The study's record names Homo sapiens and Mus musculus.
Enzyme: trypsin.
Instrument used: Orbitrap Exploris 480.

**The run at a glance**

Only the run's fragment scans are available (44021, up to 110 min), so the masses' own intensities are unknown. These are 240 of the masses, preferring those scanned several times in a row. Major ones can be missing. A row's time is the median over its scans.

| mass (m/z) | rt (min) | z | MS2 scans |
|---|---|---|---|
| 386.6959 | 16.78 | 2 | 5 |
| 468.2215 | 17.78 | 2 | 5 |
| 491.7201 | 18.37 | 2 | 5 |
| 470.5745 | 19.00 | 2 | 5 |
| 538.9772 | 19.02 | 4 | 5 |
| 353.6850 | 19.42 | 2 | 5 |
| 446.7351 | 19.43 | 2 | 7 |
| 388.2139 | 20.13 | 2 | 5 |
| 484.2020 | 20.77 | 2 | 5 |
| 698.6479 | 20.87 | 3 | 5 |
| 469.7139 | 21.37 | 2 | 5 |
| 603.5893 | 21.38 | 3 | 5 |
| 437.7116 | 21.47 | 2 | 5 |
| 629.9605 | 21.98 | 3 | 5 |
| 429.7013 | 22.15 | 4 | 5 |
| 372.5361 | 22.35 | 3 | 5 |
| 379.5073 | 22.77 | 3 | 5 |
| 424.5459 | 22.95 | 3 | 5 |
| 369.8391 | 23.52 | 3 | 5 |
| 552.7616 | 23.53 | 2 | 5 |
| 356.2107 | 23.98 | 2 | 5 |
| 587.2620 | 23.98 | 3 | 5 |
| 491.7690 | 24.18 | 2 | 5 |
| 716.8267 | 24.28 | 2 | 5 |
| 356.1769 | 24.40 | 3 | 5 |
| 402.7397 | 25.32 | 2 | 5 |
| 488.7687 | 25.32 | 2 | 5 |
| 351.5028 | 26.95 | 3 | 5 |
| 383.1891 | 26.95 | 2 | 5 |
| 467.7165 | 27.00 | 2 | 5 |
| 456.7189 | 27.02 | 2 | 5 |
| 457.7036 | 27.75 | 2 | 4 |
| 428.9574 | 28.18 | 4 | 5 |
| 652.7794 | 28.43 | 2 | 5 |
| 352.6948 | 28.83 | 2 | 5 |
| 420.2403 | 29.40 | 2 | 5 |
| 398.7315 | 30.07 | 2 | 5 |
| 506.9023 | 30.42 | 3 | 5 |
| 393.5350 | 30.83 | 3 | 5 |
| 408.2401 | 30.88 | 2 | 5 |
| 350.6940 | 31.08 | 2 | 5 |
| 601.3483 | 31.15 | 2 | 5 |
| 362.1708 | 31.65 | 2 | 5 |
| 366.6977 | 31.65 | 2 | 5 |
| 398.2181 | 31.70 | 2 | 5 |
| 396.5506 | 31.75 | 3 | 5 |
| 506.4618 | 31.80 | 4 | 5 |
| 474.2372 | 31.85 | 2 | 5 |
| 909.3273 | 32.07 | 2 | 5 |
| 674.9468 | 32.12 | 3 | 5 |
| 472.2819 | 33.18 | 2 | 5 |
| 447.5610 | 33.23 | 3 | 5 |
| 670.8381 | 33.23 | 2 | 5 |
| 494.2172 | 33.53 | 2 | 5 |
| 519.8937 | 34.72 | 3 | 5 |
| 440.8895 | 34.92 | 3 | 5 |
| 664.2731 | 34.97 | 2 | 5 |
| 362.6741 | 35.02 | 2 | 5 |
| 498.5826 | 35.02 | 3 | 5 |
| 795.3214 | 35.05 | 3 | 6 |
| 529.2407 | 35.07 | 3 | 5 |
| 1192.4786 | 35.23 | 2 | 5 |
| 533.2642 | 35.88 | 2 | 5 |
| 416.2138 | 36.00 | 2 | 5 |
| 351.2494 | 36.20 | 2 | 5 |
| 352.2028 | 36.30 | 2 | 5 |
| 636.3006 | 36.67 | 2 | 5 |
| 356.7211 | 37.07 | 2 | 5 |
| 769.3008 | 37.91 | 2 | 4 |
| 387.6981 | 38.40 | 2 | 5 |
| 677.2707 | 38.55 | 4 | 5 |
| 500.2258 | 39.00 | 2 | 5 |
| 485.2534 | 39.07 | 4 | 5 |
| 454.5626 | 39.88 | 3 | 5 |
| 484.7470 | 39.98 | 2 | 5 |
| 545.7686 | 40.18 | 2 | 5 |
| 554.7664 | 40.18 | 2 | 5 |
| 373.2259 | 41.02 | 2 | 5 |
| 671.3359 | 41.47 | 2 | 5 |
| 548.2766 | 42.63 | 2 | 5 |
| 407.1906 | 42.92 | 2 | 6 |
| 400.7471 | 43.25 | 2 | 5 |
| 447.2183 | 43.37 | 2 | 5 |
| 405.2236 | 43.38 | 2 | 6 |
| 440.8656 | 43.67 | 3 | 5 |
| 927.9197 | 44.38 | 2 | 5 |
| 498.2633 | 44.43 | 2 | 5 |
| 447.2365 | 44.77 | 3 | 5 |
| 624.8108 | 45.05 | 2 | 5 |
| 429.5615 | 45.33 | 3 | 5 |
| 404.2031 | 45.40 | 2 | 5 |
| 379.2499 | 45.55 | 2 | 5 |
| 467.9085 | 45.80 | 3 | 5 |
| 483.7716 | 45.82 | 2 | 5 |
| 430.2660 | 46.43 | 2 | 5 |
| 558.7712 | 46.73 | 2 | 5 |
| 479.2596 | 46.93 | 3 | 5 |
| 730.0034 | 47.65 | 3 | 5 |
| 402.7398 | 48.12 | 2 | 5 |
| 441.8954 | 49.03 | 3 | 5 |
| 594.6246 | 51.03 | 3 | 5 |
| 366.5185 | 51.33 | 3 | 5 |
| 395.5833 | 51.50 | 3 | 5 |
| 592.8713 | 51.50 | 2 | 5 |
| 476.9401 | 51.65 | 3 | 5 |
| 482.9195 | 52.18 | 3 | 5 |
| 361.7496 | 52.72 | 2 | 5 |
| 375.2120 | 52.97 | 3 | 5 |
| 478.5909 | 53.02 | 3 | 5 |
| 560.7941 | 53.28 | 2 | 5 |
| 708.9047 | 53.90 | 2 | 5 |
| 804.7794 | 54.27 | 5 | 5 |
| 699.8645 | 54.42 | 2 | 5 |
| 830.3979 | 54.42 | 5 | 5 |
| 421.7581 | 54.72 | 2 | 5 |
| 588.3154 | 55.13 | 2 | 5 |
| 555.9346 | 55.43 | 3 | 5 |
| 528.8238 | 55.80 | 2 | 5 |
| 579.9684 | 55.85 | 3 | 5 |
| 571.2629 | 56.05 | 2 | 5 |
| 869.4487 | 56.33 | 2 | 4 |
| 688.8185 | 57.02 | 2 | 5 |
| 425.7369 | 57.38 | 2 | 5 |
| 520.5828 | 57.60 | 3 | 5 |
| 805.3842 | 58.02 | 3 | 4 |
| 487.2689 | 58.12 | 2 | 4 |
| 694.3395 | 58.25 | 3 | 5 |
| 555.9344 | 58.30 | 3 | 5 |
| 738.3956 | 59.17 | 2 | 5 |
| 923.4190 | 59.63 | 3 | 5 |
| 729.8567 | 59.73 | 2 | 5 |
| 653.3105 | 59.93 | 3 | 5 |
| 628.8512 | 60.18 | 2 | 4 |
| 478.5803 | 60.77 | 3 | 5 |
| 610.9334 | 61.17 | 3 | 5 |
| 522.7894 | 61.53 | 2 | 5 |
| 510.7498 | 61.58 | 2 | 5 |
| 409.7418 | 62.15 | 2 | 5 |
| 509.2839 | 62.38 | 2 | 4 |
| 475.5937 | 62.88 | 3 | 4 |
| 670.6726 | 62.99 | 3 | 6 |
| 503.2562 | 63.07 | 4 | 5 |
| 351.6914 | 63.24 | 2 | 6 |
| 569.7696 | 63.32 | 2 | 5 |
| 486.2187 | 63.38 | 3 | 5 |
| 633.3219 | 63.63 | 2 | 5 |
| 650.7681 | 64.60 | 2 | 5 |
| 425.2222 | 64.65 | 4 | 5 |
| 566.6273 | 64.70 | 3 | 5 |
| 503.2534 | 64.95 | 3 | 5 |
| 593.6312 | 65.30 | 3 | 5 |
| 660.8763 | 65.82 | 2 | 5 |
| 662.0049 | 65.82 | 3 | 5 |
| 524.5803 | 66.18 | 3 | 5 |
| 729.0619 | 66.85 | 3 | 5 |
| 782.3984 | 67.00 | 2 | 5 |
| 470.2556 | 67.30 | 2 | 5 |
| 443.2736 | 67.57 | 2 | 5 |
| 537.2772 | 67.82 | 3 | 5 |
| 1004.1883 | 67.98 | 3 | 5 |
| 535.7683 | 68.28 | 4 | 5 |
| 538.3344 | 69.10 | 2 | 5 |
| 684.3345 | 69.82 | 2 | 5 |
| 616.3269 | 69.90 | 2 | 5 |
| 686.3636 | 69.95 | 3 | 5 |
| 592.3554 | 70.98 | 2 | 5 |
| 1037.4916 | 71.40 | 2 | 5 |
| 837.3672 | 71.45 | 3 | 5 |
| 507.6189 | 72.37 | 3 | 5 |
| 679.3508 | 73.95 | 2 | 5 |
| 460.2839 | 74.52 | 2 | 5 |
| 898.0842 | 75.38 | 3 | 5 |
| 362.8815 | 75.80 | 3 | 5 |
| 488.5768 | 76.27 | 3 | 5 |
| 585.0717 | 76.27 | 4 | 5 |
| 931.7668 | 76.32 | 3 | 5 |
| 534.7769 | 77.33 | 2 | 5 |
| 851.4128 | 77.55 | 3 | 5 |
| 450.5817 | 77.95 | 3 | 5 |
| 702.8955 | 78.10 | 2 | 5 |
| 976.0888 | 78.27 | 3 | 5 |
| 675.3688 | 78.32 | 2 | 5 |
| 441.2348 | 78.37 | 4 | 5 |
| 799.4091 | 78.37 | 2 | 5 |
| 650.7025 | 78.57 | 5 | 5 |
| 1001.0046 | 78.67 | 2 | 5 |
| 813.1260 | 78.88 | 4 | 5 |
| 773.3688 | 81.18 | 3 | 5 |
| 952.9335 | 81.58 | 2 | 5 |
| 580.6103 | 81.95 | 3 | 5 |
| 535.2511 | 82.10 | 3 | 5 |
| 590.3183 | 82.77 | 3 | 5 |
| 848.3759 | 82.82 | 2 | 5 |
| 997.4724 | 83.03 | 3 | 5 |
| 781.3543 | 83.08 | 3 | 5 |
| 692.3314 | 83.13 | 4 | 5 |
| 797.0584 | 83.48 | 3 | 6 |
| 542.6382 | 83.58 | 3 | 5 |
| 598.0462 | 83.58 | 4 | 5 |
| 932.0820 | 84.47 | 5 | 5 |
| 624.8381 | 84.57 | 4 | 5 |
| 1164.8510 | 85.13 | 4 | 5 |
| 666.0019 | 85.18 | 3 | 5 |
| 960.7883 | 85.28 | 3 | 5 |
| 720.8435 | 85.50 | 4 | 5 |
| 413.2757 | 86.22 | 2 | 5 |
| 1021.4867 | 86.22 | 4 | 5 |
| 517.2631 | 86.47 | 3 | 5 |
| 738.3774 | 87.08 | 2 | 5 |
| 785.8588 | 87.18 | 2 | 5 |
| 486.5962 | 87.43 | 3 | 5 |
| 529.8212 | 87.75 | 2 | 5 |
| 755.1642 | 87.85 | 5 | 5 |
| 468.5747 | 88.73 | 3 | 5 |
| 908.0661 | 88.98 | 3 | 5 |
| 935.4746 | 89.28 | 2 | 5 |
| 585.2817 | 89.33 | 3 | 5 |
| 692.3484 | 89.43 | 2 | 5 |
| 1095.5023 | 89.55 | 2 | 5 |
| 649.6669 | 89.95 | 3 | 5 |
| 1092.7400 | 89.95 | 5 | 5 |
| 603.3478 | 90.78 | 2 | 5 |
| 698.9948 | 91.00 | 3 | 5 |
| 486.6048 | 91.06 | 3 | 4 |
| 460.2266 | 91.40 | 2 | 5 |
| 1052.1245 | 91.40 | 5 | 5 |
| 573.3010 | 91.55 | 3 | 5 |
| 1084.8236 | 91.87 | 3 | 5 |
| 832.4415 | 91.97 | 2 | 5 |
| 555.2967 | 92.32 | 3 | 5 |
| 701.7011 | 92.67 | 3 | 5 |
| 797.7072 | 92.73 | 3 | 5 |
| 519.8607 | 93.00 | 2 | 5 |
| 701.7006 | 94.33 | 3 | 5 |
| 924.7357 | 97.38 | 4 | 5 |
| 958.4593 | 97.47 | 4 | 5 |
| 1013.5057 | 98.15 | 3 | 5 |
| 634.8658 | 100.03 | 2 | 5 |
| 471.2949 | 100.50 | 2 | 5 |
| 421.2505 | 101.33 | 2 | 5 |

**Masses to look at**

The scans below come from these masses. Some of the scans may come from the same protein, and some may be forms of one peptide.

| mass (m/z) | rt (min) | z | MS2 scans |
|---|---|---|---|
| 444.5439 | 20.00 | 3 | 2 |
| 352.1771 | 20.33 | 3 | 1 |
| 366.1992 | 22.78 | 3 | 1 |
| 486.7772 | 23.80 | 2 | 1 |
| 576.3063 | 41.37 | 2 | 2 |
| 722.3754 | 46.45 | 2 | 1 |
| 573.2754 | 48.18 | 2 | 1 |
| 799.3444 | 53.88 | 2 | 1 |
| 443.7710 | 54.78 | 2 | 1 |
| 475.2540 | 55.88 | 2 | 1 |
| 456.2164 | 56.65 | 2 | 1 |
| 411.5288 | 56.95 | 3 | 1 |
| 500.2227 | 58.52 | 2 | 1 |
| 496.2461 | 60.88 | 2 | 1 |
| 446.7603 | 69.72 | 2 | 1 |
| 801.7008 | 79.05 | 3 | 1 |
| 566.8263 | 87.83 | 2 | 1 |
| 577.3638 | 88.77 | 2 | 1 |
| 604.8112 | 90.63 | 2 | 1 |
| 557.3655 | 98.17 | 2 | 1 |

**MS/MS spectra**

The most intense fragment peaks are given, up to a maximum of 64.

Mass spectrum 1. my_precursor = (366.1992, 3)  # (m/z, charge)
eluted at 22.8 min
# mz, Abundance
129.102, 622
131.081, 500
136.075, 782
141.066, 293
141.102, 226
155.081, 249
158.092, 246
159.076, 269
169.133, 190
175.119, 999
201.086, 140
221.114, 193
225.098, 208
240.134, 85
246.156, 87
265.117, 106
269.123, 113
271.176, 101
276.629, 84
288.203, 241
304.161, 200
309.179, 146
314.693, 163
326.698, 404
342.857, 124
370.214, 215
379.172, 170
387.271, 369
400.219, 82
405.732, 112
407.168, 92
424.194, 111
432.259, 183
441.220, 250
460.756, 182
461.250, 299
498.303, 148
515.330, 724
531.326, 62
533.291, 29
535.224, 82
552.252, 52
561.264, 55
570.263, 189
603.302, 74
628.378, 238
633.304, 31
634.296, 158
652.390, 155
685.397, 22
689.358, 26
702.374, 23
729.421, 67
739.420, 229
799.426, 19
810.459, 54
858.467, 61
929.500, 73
Fragment matches: {"175.119": "y1 +R", "288.203": "y2 +L", "387.271": "y3 +V", "515.330": "y4 +Q", "652.390": "y5 +H", "326.698": "y5^2", "739.420": "y6 +S", "370.214": "y6^2", "810.459": "y7 +A", "405.732": "y7^2", "159.076": "b2 +GT", "158.092": "y1-NH3", "271.176": "y2-NH3", "498.303": "y4-NH3", "460.756": "y8-H2O^2", "461.250": "y8-NH3^2", "141.066": "b2-H2O", "269.123": "b3-H2O", "131.081": "a2", "225.098": "int(SH)", "424.194": "int(QASH)"}
Suggested sequence: GTQASHQVLR (99%)
From: Transformation/transcription domain-associated protein (TRRAP, Q9Y4A5)

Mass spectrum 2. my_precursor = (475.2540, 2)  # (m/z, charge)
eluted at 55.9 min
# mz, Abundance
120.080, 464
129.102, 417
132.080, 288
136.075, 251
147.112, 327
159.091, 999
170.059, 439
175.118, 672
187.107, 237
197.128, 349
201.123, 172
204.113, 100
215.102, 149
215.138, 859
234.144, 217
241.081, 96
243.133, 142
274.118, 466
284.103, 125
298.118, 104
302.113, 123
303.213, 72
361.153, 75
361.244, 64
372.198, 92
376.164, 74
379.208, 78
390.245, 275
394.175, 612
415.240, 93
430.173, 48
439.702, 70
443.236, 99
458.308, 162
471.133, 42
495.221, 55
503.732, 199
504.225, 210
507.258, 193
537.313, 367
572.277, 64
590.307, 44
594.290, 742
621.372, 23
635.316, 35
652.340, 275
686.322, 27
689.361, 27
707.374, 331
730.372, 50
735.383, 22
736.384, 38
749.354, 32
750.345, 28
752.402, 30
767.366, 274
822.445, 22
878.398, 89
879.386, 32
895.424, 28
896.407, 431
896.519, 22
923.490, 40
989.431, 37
Fragment matches: {"147.112": "y1 +K", "234.144": "y2 +S", "394.175": "y3 +C(cam)", "507.258": "y4 +I", "594.290": "y5 +S", "707.374": "y6 +I", "243.133": "b2 +EI", "129.102": "y1-H2O", "376.164": "y3-H2O", "689.361": "y6-H2O", "215.138": "a2", "361.153": "int(SIC(cam))"}
Suggested sequence: EIISIC(cam)SK (99%)
From: Rotatin (RTTN, Q86VV8)
Looks chimeric with: RTNAENEFVTIK, charge 3, m/z 474.58; its peaks: y3 361.244, b3 372.198, b4 443.236, b5 572.277, b6 686.322

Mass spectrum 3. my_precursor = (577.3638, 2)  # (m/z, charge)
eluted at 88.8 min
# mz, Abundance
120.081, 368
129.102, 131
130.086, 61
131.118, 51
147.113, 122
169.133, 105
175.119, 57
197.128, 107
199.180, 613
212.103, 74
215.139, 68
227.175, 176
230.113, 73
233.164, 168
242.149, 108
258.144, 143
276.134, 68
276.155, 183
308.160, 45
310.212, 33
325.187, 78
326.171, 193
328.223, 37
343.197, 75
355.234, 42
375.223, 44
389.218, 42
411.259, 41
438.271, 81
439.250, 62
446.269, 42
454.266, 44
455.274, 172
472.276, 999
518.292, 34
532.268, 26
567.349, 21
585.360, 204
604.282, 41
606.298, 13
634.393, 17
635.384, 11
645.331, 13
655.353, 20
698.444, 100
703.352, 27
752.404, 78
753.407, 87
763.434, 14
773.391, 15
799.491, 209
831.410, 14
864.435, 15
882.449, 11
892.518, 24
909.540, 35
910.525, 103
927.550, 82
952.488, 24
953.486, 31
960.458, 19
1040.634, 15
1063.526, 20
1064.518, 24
Fragment matches: {"147.113": "y1 +K", "276.155": "y2 +E", "375.223": "y3 +V", "472.276": "y4 +P", "585.360": "y5 +L", "698.444": "y6 +L", "799.491": "y7 +T", "927.550": "y8 +Q", "1040.634": "y9 +L", "227.175": "b2 +LL", "355.234": "b3 +Q", "129.102": "y1-H2O", "130.086": "y1-NH3", "258.144": "y2-H2O", "454.266": "y4-H2O", "567.349": "y5-H2O", "909.540": "y8-H2O", "910.525": "y8-NH3", "455.274": "y8-H2O^2", "438.271": "b4-H2O", "439.250": "b4-NH3", "199.180": "a2", "169.133": "int(PV-CO)", "197.128": "int(PV)", "212.103": "int(QT-H2O)", "215.139": "int(TL)", "230.113": "int(QT)", "242.149": "int(LQ)", "308.160": "int(PVE-H2O)", "310.212": "int(LPV)", "325.187": "int(LQT-H2O)", "326.171": "int(PVE)", "328.223": "int(TLL)", "343.197": "int(LQT)"}
Suggested sequence: LLQTLLPVEK (99%)
From: Rotatin (RTTN, Q86VV8)
Looks chimeric with: LFQFLQAEPHNSLGK, charge 3, m/z 576.97; its peaks: b3 389.218, y5 518.292, y6 655.353, y7 752.404, y9 952.488

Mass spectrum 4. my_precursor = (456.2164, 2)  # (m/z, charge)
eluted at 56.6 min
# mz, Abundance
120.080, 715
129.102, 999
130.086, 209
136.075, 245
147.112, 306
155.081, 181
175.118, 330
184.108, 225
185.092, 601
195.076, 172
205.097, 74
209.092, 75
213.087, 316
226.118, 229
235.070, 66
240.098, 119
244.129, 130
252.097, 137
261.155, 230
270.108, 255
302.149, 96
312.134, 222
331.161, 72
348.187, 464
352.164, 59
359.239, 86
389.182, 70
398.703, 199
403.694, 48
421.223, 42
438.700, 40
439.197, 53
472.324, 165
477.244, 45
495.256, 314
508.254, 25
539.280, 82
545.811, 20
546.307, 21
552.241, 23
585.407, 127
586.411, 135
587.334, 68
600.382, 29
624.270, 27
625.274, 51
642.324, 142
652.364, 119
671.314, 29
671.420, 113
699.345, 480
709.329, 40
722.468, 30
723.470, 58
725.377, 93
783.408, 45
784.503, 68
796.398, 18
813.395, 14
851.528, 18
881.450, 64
Fragment matches: {"147.112": "y1 +K", "261.155": "y2 +N", "348.187": "y3 +S", "495.256": "y4 +F", "642.324": "y5 +F", "699.345": "y6 +G", "796.398": "y7 +P", "398.703": "y7^2", "213.087": "b2 +DP", "270.108": "b3 +G", "129.102": "y1-H2O", "130.086": "y1-NH3", "244.129": "y2-NH3", "331.161": "y3-NH3", "477.244": "y4-H2O", "195.076": "b2-H2O", "252.097": "b3-H2O", "185.092": "a2", "155.081": "int(PG)", "205.097": "int(GF)", "302.149": "int(PGF)", "352.164": "int(GFF)", "439.197": "int(GFFS)", "120.080": "immonium F"}
Suggested sequence: DPGFFSNK (99%)
From: Rotatin (RTTN, Q86VV8)

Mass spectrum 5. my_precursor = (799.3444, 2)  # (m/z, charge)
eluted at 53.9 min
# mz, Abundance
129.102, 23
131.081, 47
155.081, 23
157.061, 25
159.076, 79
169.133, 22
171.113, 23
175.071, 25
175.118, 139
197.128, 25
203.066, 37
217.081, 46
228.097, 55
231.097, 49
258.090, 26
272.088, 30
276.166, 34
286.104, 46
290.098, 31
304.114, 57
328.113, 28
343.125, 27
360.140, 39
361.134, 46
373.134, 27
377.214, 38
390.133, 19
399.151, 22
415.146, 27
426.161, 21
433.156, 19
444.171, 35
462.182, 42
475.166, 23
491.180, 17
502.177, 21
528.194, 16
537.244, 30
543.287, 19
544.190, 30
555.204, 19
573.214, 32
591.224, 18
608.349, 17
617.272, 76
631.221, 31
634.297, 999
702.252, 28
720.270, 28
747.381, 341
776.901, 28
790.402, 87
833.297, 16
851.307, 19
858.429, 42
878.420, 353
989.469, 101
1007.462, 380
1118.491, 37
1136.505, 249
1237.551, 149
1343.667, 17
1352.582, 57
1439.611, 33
Fragment matches: {"175.118": "y1 +R", "276.166": "y2 +T", "377.214": "y3 +T", "537.244": "y4 +C(cam)", "634.297": "y5 +P", "747.381": "y6 +L", "878.420": "y7 +M", "1007.462": "y8 +E", "1136.505": "y9 +E", "1237.551": "y10 +T", "1352.582": "y11 +D", "1439.611": "y12 +S", "159.076": "b2 +AS", "361.134": "b4 +SD", "462.182": "b5 +T", "591.224": "b6 +E", "720.270": "b7 +E", "851.307": "b8 +M", "617.272": "y5-NH3", "1118.491": "y9-H2O", "228.097": "b3-H2O", "343.125": "b4-H2O", "444.171": "b5-H2O", "573.214": "b6-H2O", "702.252": "b7-H2O", "833.297": "b8-H2O", "131.081": "a2", "157.061": "int(SS-H2O)", "175.071": "int(SS)", "203.066": "int(SD)", "217.081": "int(DT)", "231.097": "int(TE)", "258.090": "int(PC(cam))", "272.088": "int(SSD-H2O)", "286.104": "int(SDT-H2O)", "290.098": "int(SSD)", "304.114": "int(SDT)", "360.140": "int(TEE)", "390.133": "int(EEM)", "433.156": "int(SDTE)", "475.166": "int(DTEE)", "491.180": "int(TEEM)"}
Suggested sequence: ASSDTEEMLPC(cam)TTR (99%)
From: Rotatin (RTTN, Q86VV8)

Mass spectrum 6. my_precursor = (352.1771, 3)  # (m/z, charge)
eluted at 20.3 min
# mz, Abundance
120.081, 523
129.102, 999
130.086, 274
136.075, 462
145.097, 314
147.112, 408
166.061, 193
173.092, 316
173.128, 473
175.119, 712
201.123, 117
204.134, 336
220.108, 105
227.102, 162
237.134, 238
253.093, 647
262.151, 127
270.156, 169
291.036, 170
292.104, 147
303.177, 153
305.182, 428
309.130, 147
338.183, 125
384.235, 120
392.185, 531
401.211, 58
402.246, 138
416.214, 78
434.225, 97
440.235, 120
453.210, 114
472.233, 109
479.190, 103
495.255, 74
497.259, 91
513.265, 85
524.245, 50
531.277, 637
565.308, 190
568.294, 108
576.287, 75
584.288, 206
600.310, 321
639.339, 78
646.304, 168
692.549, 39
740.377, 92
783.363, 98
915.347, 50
Fragment matches: {"147.112": "y1 +K", "204.134": "y2 +G", "305.182": "y3 +T", "434.225": "y4 +E", "531.277": "y5 +P", "646.304": "y6 +D", "783.363": "y7 +H", "392.185": "y7^2", "173.092": "b2 +AT", "524.245": "b5 +VHD", "129.102": "y1-H2O", "130.086": "y1-NH3", "416.214": "y4-H2O", "513.265": "y5-H2O", "145.097": "a2", "338.183": "int(TVH)", "453.210": "int(TVHD)", "479.190": "int(HDPE)"}
Suggested sequence: ATVHDPETGK (99%)
From: Isoform 2 of Prolyl 4-hydroxylase subunit alpha-1 (P4HA1, P13674-2) (or a close relative)

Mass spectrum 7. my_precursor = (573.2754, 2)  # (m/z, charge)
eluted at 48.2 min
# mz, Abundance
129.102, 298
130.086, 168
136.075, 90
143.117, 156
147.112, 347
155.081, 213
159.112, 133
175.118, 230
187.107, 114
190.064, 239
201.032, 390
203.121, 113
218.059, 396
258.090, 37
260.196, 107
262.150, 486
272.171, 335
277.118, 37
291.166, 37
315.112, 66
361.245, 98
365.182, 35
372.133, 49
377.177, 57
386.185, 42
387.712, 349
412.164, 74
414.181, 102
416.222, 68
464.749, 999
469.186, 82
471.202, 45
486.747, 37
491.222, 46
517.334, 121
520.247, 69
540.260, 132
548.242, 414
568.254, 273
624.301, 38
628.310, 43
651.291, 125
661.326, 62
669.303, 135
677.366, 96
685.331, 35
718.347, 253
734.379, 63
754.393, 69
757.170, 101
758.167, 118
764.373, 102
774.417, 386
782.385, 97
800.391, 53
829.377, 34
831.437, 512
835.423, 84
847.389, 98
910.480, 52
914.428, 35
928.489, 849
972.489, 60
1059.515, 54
Fragment matches: {"147.112": "y1 +K", "260.196": "y2 +L", "361.245": "y3 +T", "517.334": "y5 +GV", "677.366": "y6 +C(cam)", "774.417": "y7 +P", "387.712": "y7^2", "831.437": "y8 +G", "416.222": "y8^2", "928.489": "y9 +P", "464.749": "y9^2", "218.059": "b2 +GC(cam)", "315.112": "b3 +P", "372.133": "b4 +G", "469.186": "b5 +P", "129.102": "y1-H2O", "130.086": "y1-NH3", "910.480": "y9-H2O", "190.064": "a2", "155.081": "int(PG)", "258.090": "int(C(cam)P)", "412.164": "int(C(cam)PGP)", "414.181": "int(PC(cam)GV)", "568.254": "int(PGPC(cam)GV)", "628.310": "int(PC(cam)GVTL)"}
Suggested sequence: GC(cam)PGPC(cam)GVTLK (99%)
From: Rotatin (RTTN, Q86VV8)

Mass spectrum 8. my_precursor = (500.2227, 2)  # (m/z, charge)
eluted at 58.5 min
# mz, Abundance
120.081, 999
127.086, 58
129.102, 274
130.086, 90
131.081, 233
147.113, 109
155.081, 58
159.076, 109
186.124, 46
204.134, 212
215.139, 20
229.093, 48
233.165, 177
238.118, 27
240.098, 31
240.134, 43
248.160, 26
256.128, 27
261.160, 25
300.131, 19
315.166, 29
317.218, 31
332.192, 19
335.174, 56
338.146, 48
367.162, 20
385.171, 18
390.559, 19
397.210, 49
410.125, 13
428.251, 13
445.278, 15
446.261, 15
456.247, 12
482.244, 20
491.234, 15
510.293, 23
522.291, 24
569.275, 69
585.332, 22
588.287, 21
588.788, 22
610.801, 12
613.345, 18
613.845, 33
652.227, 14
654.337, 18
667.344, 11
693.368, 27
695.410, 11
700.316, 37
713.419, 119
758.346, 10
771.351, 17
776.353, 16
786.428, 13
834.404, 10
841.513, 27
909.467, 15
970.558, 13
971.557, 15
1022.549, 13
Fragment matches: {"147.113": "y1 +K", "204.134": "y2 +G", "335.174": "y3 +M", "482.244": "y4 +F", "569.275": "y5 +S", "700.316": "y6 +M", "771.351": "y7 +A", "229.093": "b3 +GGN", "300.131": "b4 +A", "129.102": "y1-H2O", "130.086": "y1-NH3", "186.124": "y2-H2O", "120.081": "immonium F"}
Suggested sequence: GGNAMSFMGK (99%)
From: Rotatin (RTTN, Q86VV8)

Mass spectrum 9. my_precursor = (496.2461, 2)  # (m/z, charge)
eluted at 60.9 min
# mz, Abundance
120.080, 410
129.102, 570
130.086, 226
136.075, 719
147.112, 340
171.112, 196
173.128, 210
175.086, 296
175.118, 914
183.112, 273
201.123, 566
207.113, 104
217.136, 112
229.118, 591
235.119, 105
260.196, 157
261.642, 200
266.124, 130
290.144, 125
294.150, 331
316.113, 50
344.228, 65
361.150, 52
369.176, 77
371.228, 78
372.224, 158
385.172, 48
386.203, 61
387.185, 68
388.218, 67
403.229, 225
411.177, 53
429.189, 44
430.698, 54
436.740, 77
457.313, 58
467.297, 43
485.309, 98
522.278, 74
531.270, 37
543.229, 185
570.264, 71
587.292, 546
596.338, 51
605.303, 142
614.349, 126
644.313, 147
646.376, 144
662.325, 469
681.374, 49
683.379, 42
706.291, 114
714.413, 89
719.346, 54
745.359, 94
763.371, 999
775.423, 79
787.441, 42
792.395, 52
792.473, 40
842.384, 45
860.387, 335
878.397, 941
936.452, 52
Fragment matches: {"175.118": "y1 +R", "290.144": "y2 +D", "403.229": "y3 +L", "763.371": "y6 +NVM(ox)", "878.397": "y7 +D", "229.118": "b2 +LD", "386.203": "y3-NH3", "745.359": "y6-H2O", "860.387": "y7-H2O", "430.698": "y7-H2O^2", "201.123": "a2", "361.150": "int(NVM(ox))"}
Suggested sequence: LDNVM(ox)LDR (65%)
From: Protein kinase C delta type (Prkcd, P28867, Mus musculus), if the peptide is right

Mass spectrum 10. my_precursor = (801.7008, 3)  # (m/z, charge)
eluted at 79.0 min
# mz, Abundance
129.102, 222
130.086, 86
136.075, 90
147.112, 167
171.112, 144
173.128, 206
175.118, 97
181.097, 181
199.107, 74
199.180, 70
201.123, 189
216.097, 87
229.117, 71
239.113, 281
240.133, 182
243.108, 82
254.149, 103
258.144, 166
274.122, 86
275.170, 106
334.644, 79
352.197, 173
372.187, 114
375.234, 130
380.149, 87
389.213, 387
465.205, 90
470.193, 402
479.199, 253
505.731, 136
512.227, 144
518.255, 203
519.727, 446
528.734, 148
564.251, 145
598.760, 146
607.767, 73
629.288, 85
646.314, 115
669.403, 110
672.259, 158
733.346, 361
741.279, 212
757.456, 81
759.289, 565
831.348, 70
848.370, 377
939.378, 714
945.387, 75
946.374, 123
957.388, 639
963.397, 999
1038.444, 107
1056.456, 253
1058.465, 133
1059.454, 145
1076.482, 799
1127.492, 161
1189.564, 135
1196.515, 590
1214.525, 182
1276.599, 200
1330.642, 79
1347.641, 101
Fragment matches: {"147.112": "y1 +K", "275.170": "y2 +Q", "389.213": "y3 +N", "518.255": "y4 +E", "646.314": "y5 +Q", "733.346": "y6 +S", "848.370": "y7 +D", "963.397": "y8 +D", "1076.482": "y9 +L", "1189.564": "y10 +L", "1276.599": "y11 +S", "1347.641": "y12 +A", "239.113": "b2 +TH", "352.197": "b3 +L", "512.227": "b4 +C(cam)", "672.259": "b5 +C(cam)", "759.289": "b6 +S", "380.149": "b6^2", "957.388": "b8 +PT", "479.199": "b8^2", "1056.456": "b9 +V", "528.734": "b9^2", "1127.492": "b10 +A", "564.251": "b10^2", "1214.525": "b11 +S", "607.767": "b11^2", "129.102": "y1-H2O", "130.086": "y1-NH3", "258.144": "y2-NH3", "372.187": "y3-NH3", "629.288": "y5-NH3", "831.348": "y7-NH3", "945.387": "y8-H2O", "946.374": "y8-NH3", "1058.465": "y9-H2O", "1059.454": "y9-NH3", "741.279": "b6-H2O", "939.378": "b8-H2O", "470.193": "b8-H2O^2", "1038.444": "b9-H2O", "519.727": "b9-H2O^2", "1196.515": "b11-H2O", "598.760": "b11-H2O^2", "171.112": "int(VA)", "173.128": "int(TV-CO)", "181.097": "int(PT-H2O)", "199.107": "int(PT)", "201.123": "int(TV)", "216.097": "int(SQ)", "229.117": "int(LD)", "243.108": "int(NQ)", "274.122": "int(LC(cam))"}
Suggested sequence: THLC(cam)C(cam)SPTVASLLDDSQENQK (99%)
From: Rotatin (RTTN, Q86VV8)

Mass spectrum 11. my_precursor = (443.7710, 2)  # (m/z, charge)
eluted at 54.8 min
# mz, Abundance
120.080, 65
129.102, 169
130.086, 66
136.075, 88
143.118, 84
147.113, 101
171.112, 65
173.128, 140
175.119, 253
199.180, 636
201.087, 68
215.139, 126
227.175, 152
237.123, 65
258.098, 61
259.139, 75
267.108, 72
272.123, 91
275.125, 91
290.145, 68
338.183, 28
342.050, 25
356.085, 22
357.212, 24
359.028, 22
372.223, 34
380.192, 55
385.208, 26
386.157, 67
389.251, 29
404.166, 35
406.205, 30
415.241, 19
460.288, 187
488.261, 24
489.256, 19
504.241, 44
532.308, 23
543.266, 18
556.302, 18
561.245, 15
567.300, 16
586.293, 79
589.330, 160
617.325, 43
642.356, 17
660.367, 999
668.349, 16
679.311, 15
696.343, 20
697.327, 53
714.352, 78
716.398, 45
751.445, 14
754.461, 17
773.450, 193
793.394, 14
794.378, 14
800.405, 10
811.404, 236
Fragment matches: {"175.119": "y1 +R", "389.251": "y3 +LT", "460.288": "y4 +A", "589.330": "y5 +E", "660.367": "y6 +A", "773.450": "y7 +I", "227.175": "b2 +II", "259.139": "y2-NH3", "372.223": "y3-NH3", "642.356": "y6-H2O", "199.180": "a2", "201.087": "int(AE)", "215.139": "int(LT)", "272.123": "int(AEA)", "385.208": "int(IAEA)"}
Suggested sequence: IIAEALTR (95%)
From: BOS complex subunit NCLN (NCLN, Q969V3)

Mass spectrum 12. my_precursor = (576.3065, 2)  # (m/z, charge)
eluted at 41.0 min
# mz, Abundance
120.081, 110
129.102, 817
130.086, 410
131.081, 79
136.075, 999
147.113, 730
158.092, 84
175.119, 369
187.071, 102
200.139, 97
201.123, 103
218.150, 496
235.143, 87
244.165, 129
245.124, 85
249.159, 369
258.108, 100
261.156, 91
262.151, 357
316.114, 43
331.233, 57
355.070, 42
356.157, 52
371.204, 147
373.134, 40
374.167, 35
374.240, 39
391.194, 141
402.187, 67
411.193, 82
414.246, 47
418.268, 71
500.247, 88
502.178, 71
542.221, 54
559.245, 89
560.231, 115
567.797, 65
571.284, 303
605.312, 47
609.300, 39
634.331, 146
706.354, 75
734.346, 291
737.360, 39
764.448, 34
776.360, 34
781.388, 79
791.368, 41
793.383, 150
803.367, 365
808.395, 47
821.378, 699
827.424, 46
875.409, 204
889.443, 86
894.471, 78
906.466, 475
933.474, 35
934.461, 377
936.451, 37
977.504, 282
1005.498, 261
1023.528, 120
Fragment matches: {"147.113": "y1 +K", "218.150": "y2 +A", "331.233": "y3 +L", "418.268": "y4 +S", "371.204": "b3 +RVD", "500.247": "b4 +E", "571.284": "b5 +A", "734.346": "b6 +Y", "821.378": "b7 +S", "411.193": "b7^2", "934.461": "b8 +L", "1005.498": "b9 +A", "129.102": "y1-H2O", "130.086": "y1-NH3", "200.139": "y2-H2O", "201.123": "y2-NH3", "803.367": "b7-H2O", "402.187": "b7-H2O^2", "706.354": "a6", "793.383": "a7", "906.466": "a8", "977.504": "a9", "567.797": "p-NH3^2", "316.114": "int(DEA)", "136.075": "immonium Y"}
Suggested sequence: RVDEAYSLAK (99%)
From: Rotatin (RTTN, Q86VV8)

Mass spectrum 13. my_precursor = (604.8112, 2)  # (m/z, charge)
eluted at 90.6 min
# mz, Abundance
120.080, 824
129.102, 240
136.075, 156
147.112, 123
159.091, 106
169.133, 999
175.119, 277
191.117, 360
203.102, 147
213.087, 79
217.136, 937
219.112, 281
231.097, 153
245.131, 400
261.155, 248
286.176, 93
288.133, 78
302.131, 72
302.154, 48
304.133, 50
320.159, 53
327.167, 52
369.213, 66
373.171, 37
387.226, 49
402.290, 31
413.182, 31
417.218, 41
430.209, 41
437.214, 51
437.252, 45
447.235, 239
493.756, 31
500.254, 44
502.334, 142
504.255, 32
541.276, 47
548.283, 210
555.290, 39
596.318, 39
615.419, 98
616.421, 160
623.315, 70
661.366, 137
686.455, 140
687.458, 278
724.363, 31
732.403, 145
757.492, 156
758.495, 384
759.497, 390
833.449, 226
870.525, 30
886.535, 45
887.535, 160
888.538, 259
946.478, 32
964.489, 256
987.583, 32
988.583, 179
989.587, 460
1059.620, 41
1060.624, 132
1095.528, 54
Fragment matches: {"147.112": "y1 +K", "261.155": "y2 +N", "447.235": "y3 +W", "548.283": "y4 +T", "661.366": "y5 +L", "732.403": "y6 +A", "833.449": "y7 +T", "964.489": "y8 +M", "1095.528": "y9 +M", "245.131": "b2 +LM", "129.102": "y1-H2O", "430.209": "y3-NH3", "946.478": "y8-H2O", "217.136": "a2", "286.176": "int(TAL)", "304.133": "int(MTA)", "387.226": "int(TALT)", "417.218": "int(MTAL)", "159.091": "immonium W"}
Suggested sequence: LMMTALTWNK (99%)
From: Rotatin (RTTN, Q86VV8)
Looks chimeric with: FATEAAITILR, charge 2, m/z 603.35; its peaks: y1 175.119, b2 219.112, b3 320.159, y4 502.334, y5 615.419, y6 686.455, y7 757.492, y8 886.535, y9 987.583

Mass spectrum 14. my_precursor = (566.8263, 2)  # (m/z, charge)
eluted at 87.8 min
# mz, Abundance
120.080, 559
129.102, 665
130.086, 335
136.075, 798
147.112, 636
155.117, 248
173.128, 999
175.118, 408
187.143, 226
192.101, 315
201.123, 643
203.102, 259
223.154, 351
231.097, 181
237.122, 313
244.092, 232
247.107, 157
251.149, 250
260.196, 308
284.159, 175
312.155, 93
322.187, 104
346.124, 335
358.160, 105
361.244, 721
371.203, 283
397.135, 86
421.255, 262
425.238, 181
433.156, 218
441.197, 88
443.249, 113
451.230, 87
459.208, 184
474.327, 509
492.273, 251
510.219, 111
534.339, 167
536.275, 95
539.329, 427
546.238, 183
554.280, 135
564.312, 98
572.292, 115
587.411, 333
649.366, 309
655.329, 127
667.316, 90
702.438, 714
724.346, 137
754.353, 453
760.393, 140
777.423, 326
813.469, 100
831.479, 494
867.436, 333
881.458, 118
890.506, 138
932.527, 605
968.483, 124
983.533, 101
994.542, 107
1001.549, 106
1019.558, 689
Fragment matches: {"147.112": "y1 +K", "260.196": "y2 +L", "361.244": "y3 +T", "474.327": "y4 +L", "587.411": "y5 +I", "702.438": "y6 +D", "831.479": "y7 +E", "932.527": "y8 +T", "1019.558": "y9 +S", "201.123": "b2 +LS", "546.238": "b5 +TED", "129.102": "y1-H2O", "130.086": "y1-NH3", "813.469": "y7-H2O", "1001.549": "y9-H2O", "284.159": "b3-H2O", "173.128": "a2", "203.102": "int(TE-CO)", "231.097": "int(TE)", "346.124": "int(TED)", "358.160": "int(EDI)", "433.156": "int(STED)", "443.249": "int(DILT)", "459.208": "int(TEDI)"}
Suggested sequence: LSTEDILTLK (99%)
From: Rotatin (RTTN, Q86VV8)

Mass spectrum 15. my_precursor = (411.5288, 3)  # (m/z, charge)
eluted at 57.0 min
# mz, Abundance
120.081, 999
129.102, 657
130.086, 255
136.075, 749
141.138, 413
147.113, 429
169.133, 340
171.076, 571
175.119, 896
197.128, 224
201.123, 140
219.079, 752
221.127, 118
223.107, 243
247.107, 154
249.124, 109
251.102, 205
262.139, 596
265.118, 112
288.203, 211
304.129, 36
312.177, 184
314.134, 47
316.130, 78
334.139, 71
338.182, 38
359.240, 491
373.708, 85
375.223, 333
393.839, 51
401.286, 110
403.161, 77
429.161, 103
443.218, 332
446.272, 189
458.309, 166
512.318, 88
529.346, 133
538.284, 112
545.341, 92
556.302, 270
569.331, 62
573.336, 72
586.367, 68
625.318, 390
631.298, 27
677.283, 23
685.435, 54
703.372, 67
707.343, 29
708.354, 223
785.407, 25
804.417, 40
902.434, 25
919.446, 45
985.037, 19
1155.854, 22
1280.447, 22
Fragment matches: {"175.119": "y1 +R", "312.177": "y2 +H", "443.218": "y3 +M", "556.302": "y4 +L", "703.372": "y5 +F", "804.417": "y6 +T", "919.446": "y7 +D", "314.134": "b3 +PSE", "429.161": "b4 +D", "677.283": "b6 +TF", "120.081": "immonium F"}
Suggested sequence: PSEDTFLMHR (99%)
From: Protein phosphatase 1 regulatory subunit 35 (PPP1R35, Q8TAP8)

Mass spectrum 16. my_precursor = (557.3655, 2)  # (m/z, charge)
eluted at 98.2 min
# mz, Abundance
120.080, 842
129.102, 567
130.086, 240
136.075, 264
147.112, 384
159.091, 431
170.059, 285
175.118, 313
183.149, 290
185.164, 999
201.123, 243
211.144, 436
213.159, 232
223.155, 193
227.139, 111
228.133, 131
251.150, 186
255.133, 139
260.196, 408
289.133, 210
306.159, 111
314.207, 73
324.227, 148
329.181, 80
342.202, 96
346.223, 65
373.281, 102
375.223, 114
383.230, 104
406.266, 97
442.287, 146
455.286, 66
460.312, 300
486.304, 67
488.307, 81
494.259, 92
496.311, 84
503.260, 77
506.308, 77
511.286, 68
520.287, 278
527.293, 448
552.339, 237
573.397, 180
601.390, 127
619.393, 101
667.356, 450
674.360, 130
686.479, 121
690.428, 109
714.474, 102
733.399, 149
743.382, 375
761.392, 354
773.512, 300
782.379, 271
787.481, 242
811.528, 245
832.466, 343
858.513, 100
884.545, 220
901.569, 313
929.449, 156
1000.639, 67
Fragment matches: {"147.112": "y1 +K", "260.196": "y2 +L", "373.281": "y3 +L", "460.312": "y4 +S", "573.397": "y5 +L", "686.479": "y6 +L", "773.512": "y7 +S", "901.569": "y8 +Q", "1000.639": "y9 +V", "213.159": "b2 +IV", "129.102": "y1-H2O", "130.086": "y1-NH3", "884.545": "y8-NH3", "442.287": "y8-H2O^2", "185.164": "a2", "314.207": "int(SLL)", "329.181": "int(QSL)"}
Suggested sequence: IVQSLLSLLK (99%)
From: Rotatin (RTTN, Q86VV8)
Looks chimeric with: WFDFPFTR, charge 2, m/z 558.27; its peaks: y1 175.118, y4 520.287, y5 667.356, y6 782.379, y7 929.449

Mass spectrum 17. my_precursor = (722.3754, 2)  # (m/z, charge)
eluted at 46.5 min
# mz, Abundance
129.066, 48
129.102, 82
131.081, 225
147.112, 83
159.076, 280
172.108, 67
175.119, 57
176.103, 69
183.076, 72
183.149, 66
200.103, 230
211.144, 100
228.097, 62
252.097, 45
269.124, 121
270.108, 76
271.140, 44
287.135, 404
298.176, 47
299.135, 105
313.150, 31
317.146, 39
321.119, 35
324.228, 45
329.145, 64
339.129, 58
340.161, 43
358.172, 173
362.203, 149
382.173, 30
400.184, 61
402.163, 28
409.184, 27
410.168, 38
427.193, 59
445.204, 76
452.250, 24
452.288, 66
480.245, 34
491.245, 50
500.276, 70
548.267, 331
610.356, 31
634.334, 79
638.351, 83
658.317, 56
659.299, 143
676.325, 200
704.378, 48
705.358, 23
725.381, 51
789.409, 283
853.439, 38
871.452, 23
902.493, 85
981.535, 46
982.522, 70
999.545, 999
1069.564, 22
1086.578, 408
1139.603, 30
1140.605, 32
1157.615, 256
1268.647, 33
Fragment matches: {"147.112": "y1 +K", "362.203": "y3 +SQ", "491.245": "y4 +E", "548.267": "y5 +G", "676.325": "y6 +Q", "789.409": "y7 +L", "902.493": "y8 +L", "999.545": "y9 +P", "500.276": "y9^2", "1086.578": "y10 +S", "1157.615": "y11 +A", "159.076": "b2 +SA", "287.135": "b3 +Q", "358.172": "b4 +A", "445.204": "b5 +S", "129.102": "y1-H2O", "658.317": "y6-H2O", "659.299": "y6-NH3", "981.535": "y9-H2O", "982.522": "y9-NH3", "1139.603": "y11-H2O", "1268.647": "y12-NH3", "634.334": "y12-H2O^2", "269.124": "b3-H2O", "270.108": "b3-NH3", "340.161": "b4-H2O", "427.193": "b5-H2O", "131.081": "a2", "172.108": "int(AQ-CO)", "183.149": "int(PL-CO)", "200.103": "int(AQ)", "211.144": "int(PL)", "271.140": "int(AQA)", "298.176": "int(SPL)", "324.228": "int(PLL)", "402.163": "int(QGES)", "452.288": "int(PLLQ)", "638.351": "int(PLLQGE)", "1140.605": "y11-H2O isotope"}
Suggested sequence: SAQASPLLQGESQK (99%)
From: Rotatin (RTTN, Q86VV8)

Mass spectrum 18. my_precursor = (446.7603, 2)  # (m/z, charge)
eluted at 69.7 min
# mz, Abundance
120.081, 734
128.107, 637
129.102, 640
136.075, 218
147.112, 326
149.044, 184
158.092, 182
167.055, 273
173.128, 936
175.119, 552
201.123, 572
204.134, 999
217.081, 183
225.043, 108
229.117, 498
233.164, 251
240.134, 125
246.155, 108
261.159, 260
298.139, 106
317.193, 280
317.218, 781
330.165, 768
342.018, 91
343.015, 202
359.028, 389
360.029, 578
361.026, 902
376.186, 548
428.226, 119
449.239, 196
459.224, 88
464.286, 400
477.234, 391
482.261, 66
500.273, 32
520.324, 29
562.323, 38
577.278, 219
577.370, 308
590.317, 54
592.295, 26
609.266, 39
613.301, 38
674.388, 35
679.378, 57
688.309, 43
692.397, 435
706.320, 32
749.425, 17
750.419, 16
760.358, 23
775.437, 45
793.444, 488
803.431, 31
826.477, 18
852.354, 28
Fragment matches: {"147.112": "y1 +K", "204.134": "y2 +G", "317.218": "y3 +I", "464.286": "y4 +F", "577.370": "y5 +L", "692.397": "y6 +D", "793.444": "y7 +T", "201.123": "b2 +VT", "129.102": "y1-H2O", "674.388": "y6-H2O", "775.437": "y7-H2O", "298.139": "b3-H2O", "173.128": "a2", "330.165": "int(TDL)", "376.186": "int(DLF)", "477.234": "int(TDLF)", "120.081": "immonium F"}
Suggested sequence: VTDLFIGK (99%)
From: Rotatin (RTTN, Q86VV8)

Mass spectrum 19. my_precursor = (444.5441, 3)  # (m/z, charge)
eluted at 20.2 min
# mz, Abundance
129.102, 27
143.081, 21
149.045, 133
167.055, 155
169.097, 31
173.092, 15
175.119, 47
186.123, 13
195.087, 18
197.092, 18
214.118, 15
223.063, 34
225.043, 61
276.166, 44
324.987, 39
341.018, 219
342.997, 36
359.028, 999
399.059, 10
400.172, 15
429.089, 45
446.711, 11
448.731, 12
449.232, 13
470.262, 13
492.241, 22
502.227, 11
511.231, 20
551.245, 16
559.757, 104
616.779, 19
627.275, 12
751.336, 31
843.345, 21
Fragment matches: {"175.119": "y1 +R", "276.166": "y2 +T", "492.241": "y4 +SE", "446.711": "y7^2 +RED", "511.231": "y8^2 +E", "559.757": "y9^2 +P", "616.779": "y10^2 +N", "214.118": "b2 +VN", "502.227": "y8-H2O^2", "551.245": "y9-NH3^2", "197.092": "b2-NH3", "186.123": "a2"}
Suggested sequence: VNPEREDSETR (90%)
From: Transformation/transcription domain-associated protein (TRRAP, Q9Y4A5)

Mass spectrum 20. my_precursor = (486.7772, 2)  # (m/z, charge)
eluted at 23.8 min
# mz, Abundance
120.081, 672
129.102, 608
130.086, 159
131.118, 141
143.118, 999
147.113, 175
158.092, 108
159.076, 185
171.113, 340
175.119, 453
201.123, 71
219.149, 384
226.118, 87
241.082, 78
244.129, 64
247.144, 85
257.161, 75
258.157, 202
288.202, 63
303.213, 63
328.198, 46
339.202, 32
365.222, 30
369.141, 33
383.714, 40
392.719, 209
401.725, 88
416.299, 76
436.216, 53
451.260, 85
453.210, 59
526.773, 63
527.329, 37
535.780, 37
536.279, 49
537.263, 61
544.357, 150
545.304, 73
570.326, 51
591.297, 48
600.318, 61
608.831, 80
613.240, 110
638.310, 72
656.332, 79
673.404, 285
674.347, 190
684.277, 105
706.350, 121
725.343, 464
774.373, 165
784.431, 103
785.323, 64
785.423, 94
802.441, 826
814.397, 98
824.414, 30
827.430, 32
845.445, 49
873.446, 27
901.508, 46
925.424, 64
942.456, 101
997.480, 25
Fragment matches: {"147.113": "y1 +K", "303.213": "y2 +R", "416.299": "y3 +L", "544.357": "y4 +Q", "673.404": "y5 +E", "802.441": "y6 +E", "401.725": "y6^2", "901.508": "y7 +V", "451.260": "y7^2", "171.113": "b2 +AV", "129.102": "y1-H2O", "130.086": "y1-NH3", "527.329": "y4-NH3", "328.198": "y5-H2O^2", "784.431": "y6-H2O", "785.423": "y6-NH3", "392.719": "y6-H2O^2", "143.118": "a2"}
Suggested sequence: AVEEQLRK (99%)
From: Protein phosphatase 1 regulatory subunit 35 (PPP1R35, Q8TAP8)

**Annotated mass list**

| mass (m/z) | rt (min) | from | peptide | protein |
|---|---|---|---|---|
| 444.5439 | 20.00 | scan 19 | VNPEREDSETR | TRRAP |
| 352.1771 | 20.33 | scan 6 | ATVHDPETGK | P4HA1 (or a close relative) |
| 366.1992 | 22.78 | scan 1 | GTQASHQVLR | TRRAP |
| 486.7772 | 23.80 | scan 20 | AVEEQLRK | PPP1R35 |
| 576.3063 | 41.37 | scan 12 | RVDEAYSLAK | RTTN |
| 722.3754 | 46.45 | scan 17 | SAQASPLLQGESQK | RTTN |
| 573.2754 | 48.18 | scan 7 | GC(cam)PGPC(cam)GVTLK | RTTN |
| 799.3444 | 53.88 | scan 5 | ASSDTEEMLPC(cam)TTR | RTTN |
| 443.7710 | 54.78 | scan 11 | IIAEALTR | NCLN |
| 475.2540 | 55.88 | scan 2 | EIISIC(cam)SK | RTTN |
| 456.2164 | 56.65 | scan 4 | DPGFFSNK | RTTN |
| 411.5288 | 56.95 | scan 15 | PSEDTFLMHR | PPP1R35 |
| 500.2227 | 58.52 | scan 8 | GGNAMSFMGK | RTTN |
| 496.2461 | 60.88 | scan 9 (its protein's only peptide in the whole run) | LDNVM(ox)LDR (uncertain) | Prkcd, if the peptide is right (rests on one peptide) |
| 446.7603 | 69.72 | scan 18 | VTDLFIGK | RTTN |
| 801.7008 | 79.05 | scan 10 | THLC(cam)C(cam)SPTVASLLDDSQENQK | RTTN |
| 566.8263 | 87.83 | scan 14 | LSTEDILTLK | RTTN |
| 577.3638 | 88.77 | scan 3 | LLQTLLPVEK | RTTN |
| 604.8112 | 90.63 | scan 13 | LMMTALTWNK | RTTN |
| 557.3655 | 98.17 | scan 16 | IVQSLLSLLK | RTTN |

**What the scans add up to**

- Scans 1 and 19: 2 peptides of Transformation/transcription domain-associated protein (TRRAP, Q9Y4A5). These scans cover residues 200-210 and 3626-3635 of its 3859 residues.
- Scans 2, 3, 4, 5, 7, 8, 10, 12, 13, 14, 16, 17 and 18: 13 peptides of Rotatin (RTTN, Q86VV8). These scans cover residues 229-238, 272-279, 483-492, 593-600, 604-617, 702-711, 743-756, 804-811, 1055-1064, 1108-1118, 1311-1320, 1816-1836 and 2188-2197 of its 2226 residues.
- Scans 15 and 20: 2 peptides of Protein phosphatase 1 regulatory subunit 35 (PPP1R35, Q8TAP8). These scans cover residues 129-136 and 237-246 of its 253 residues.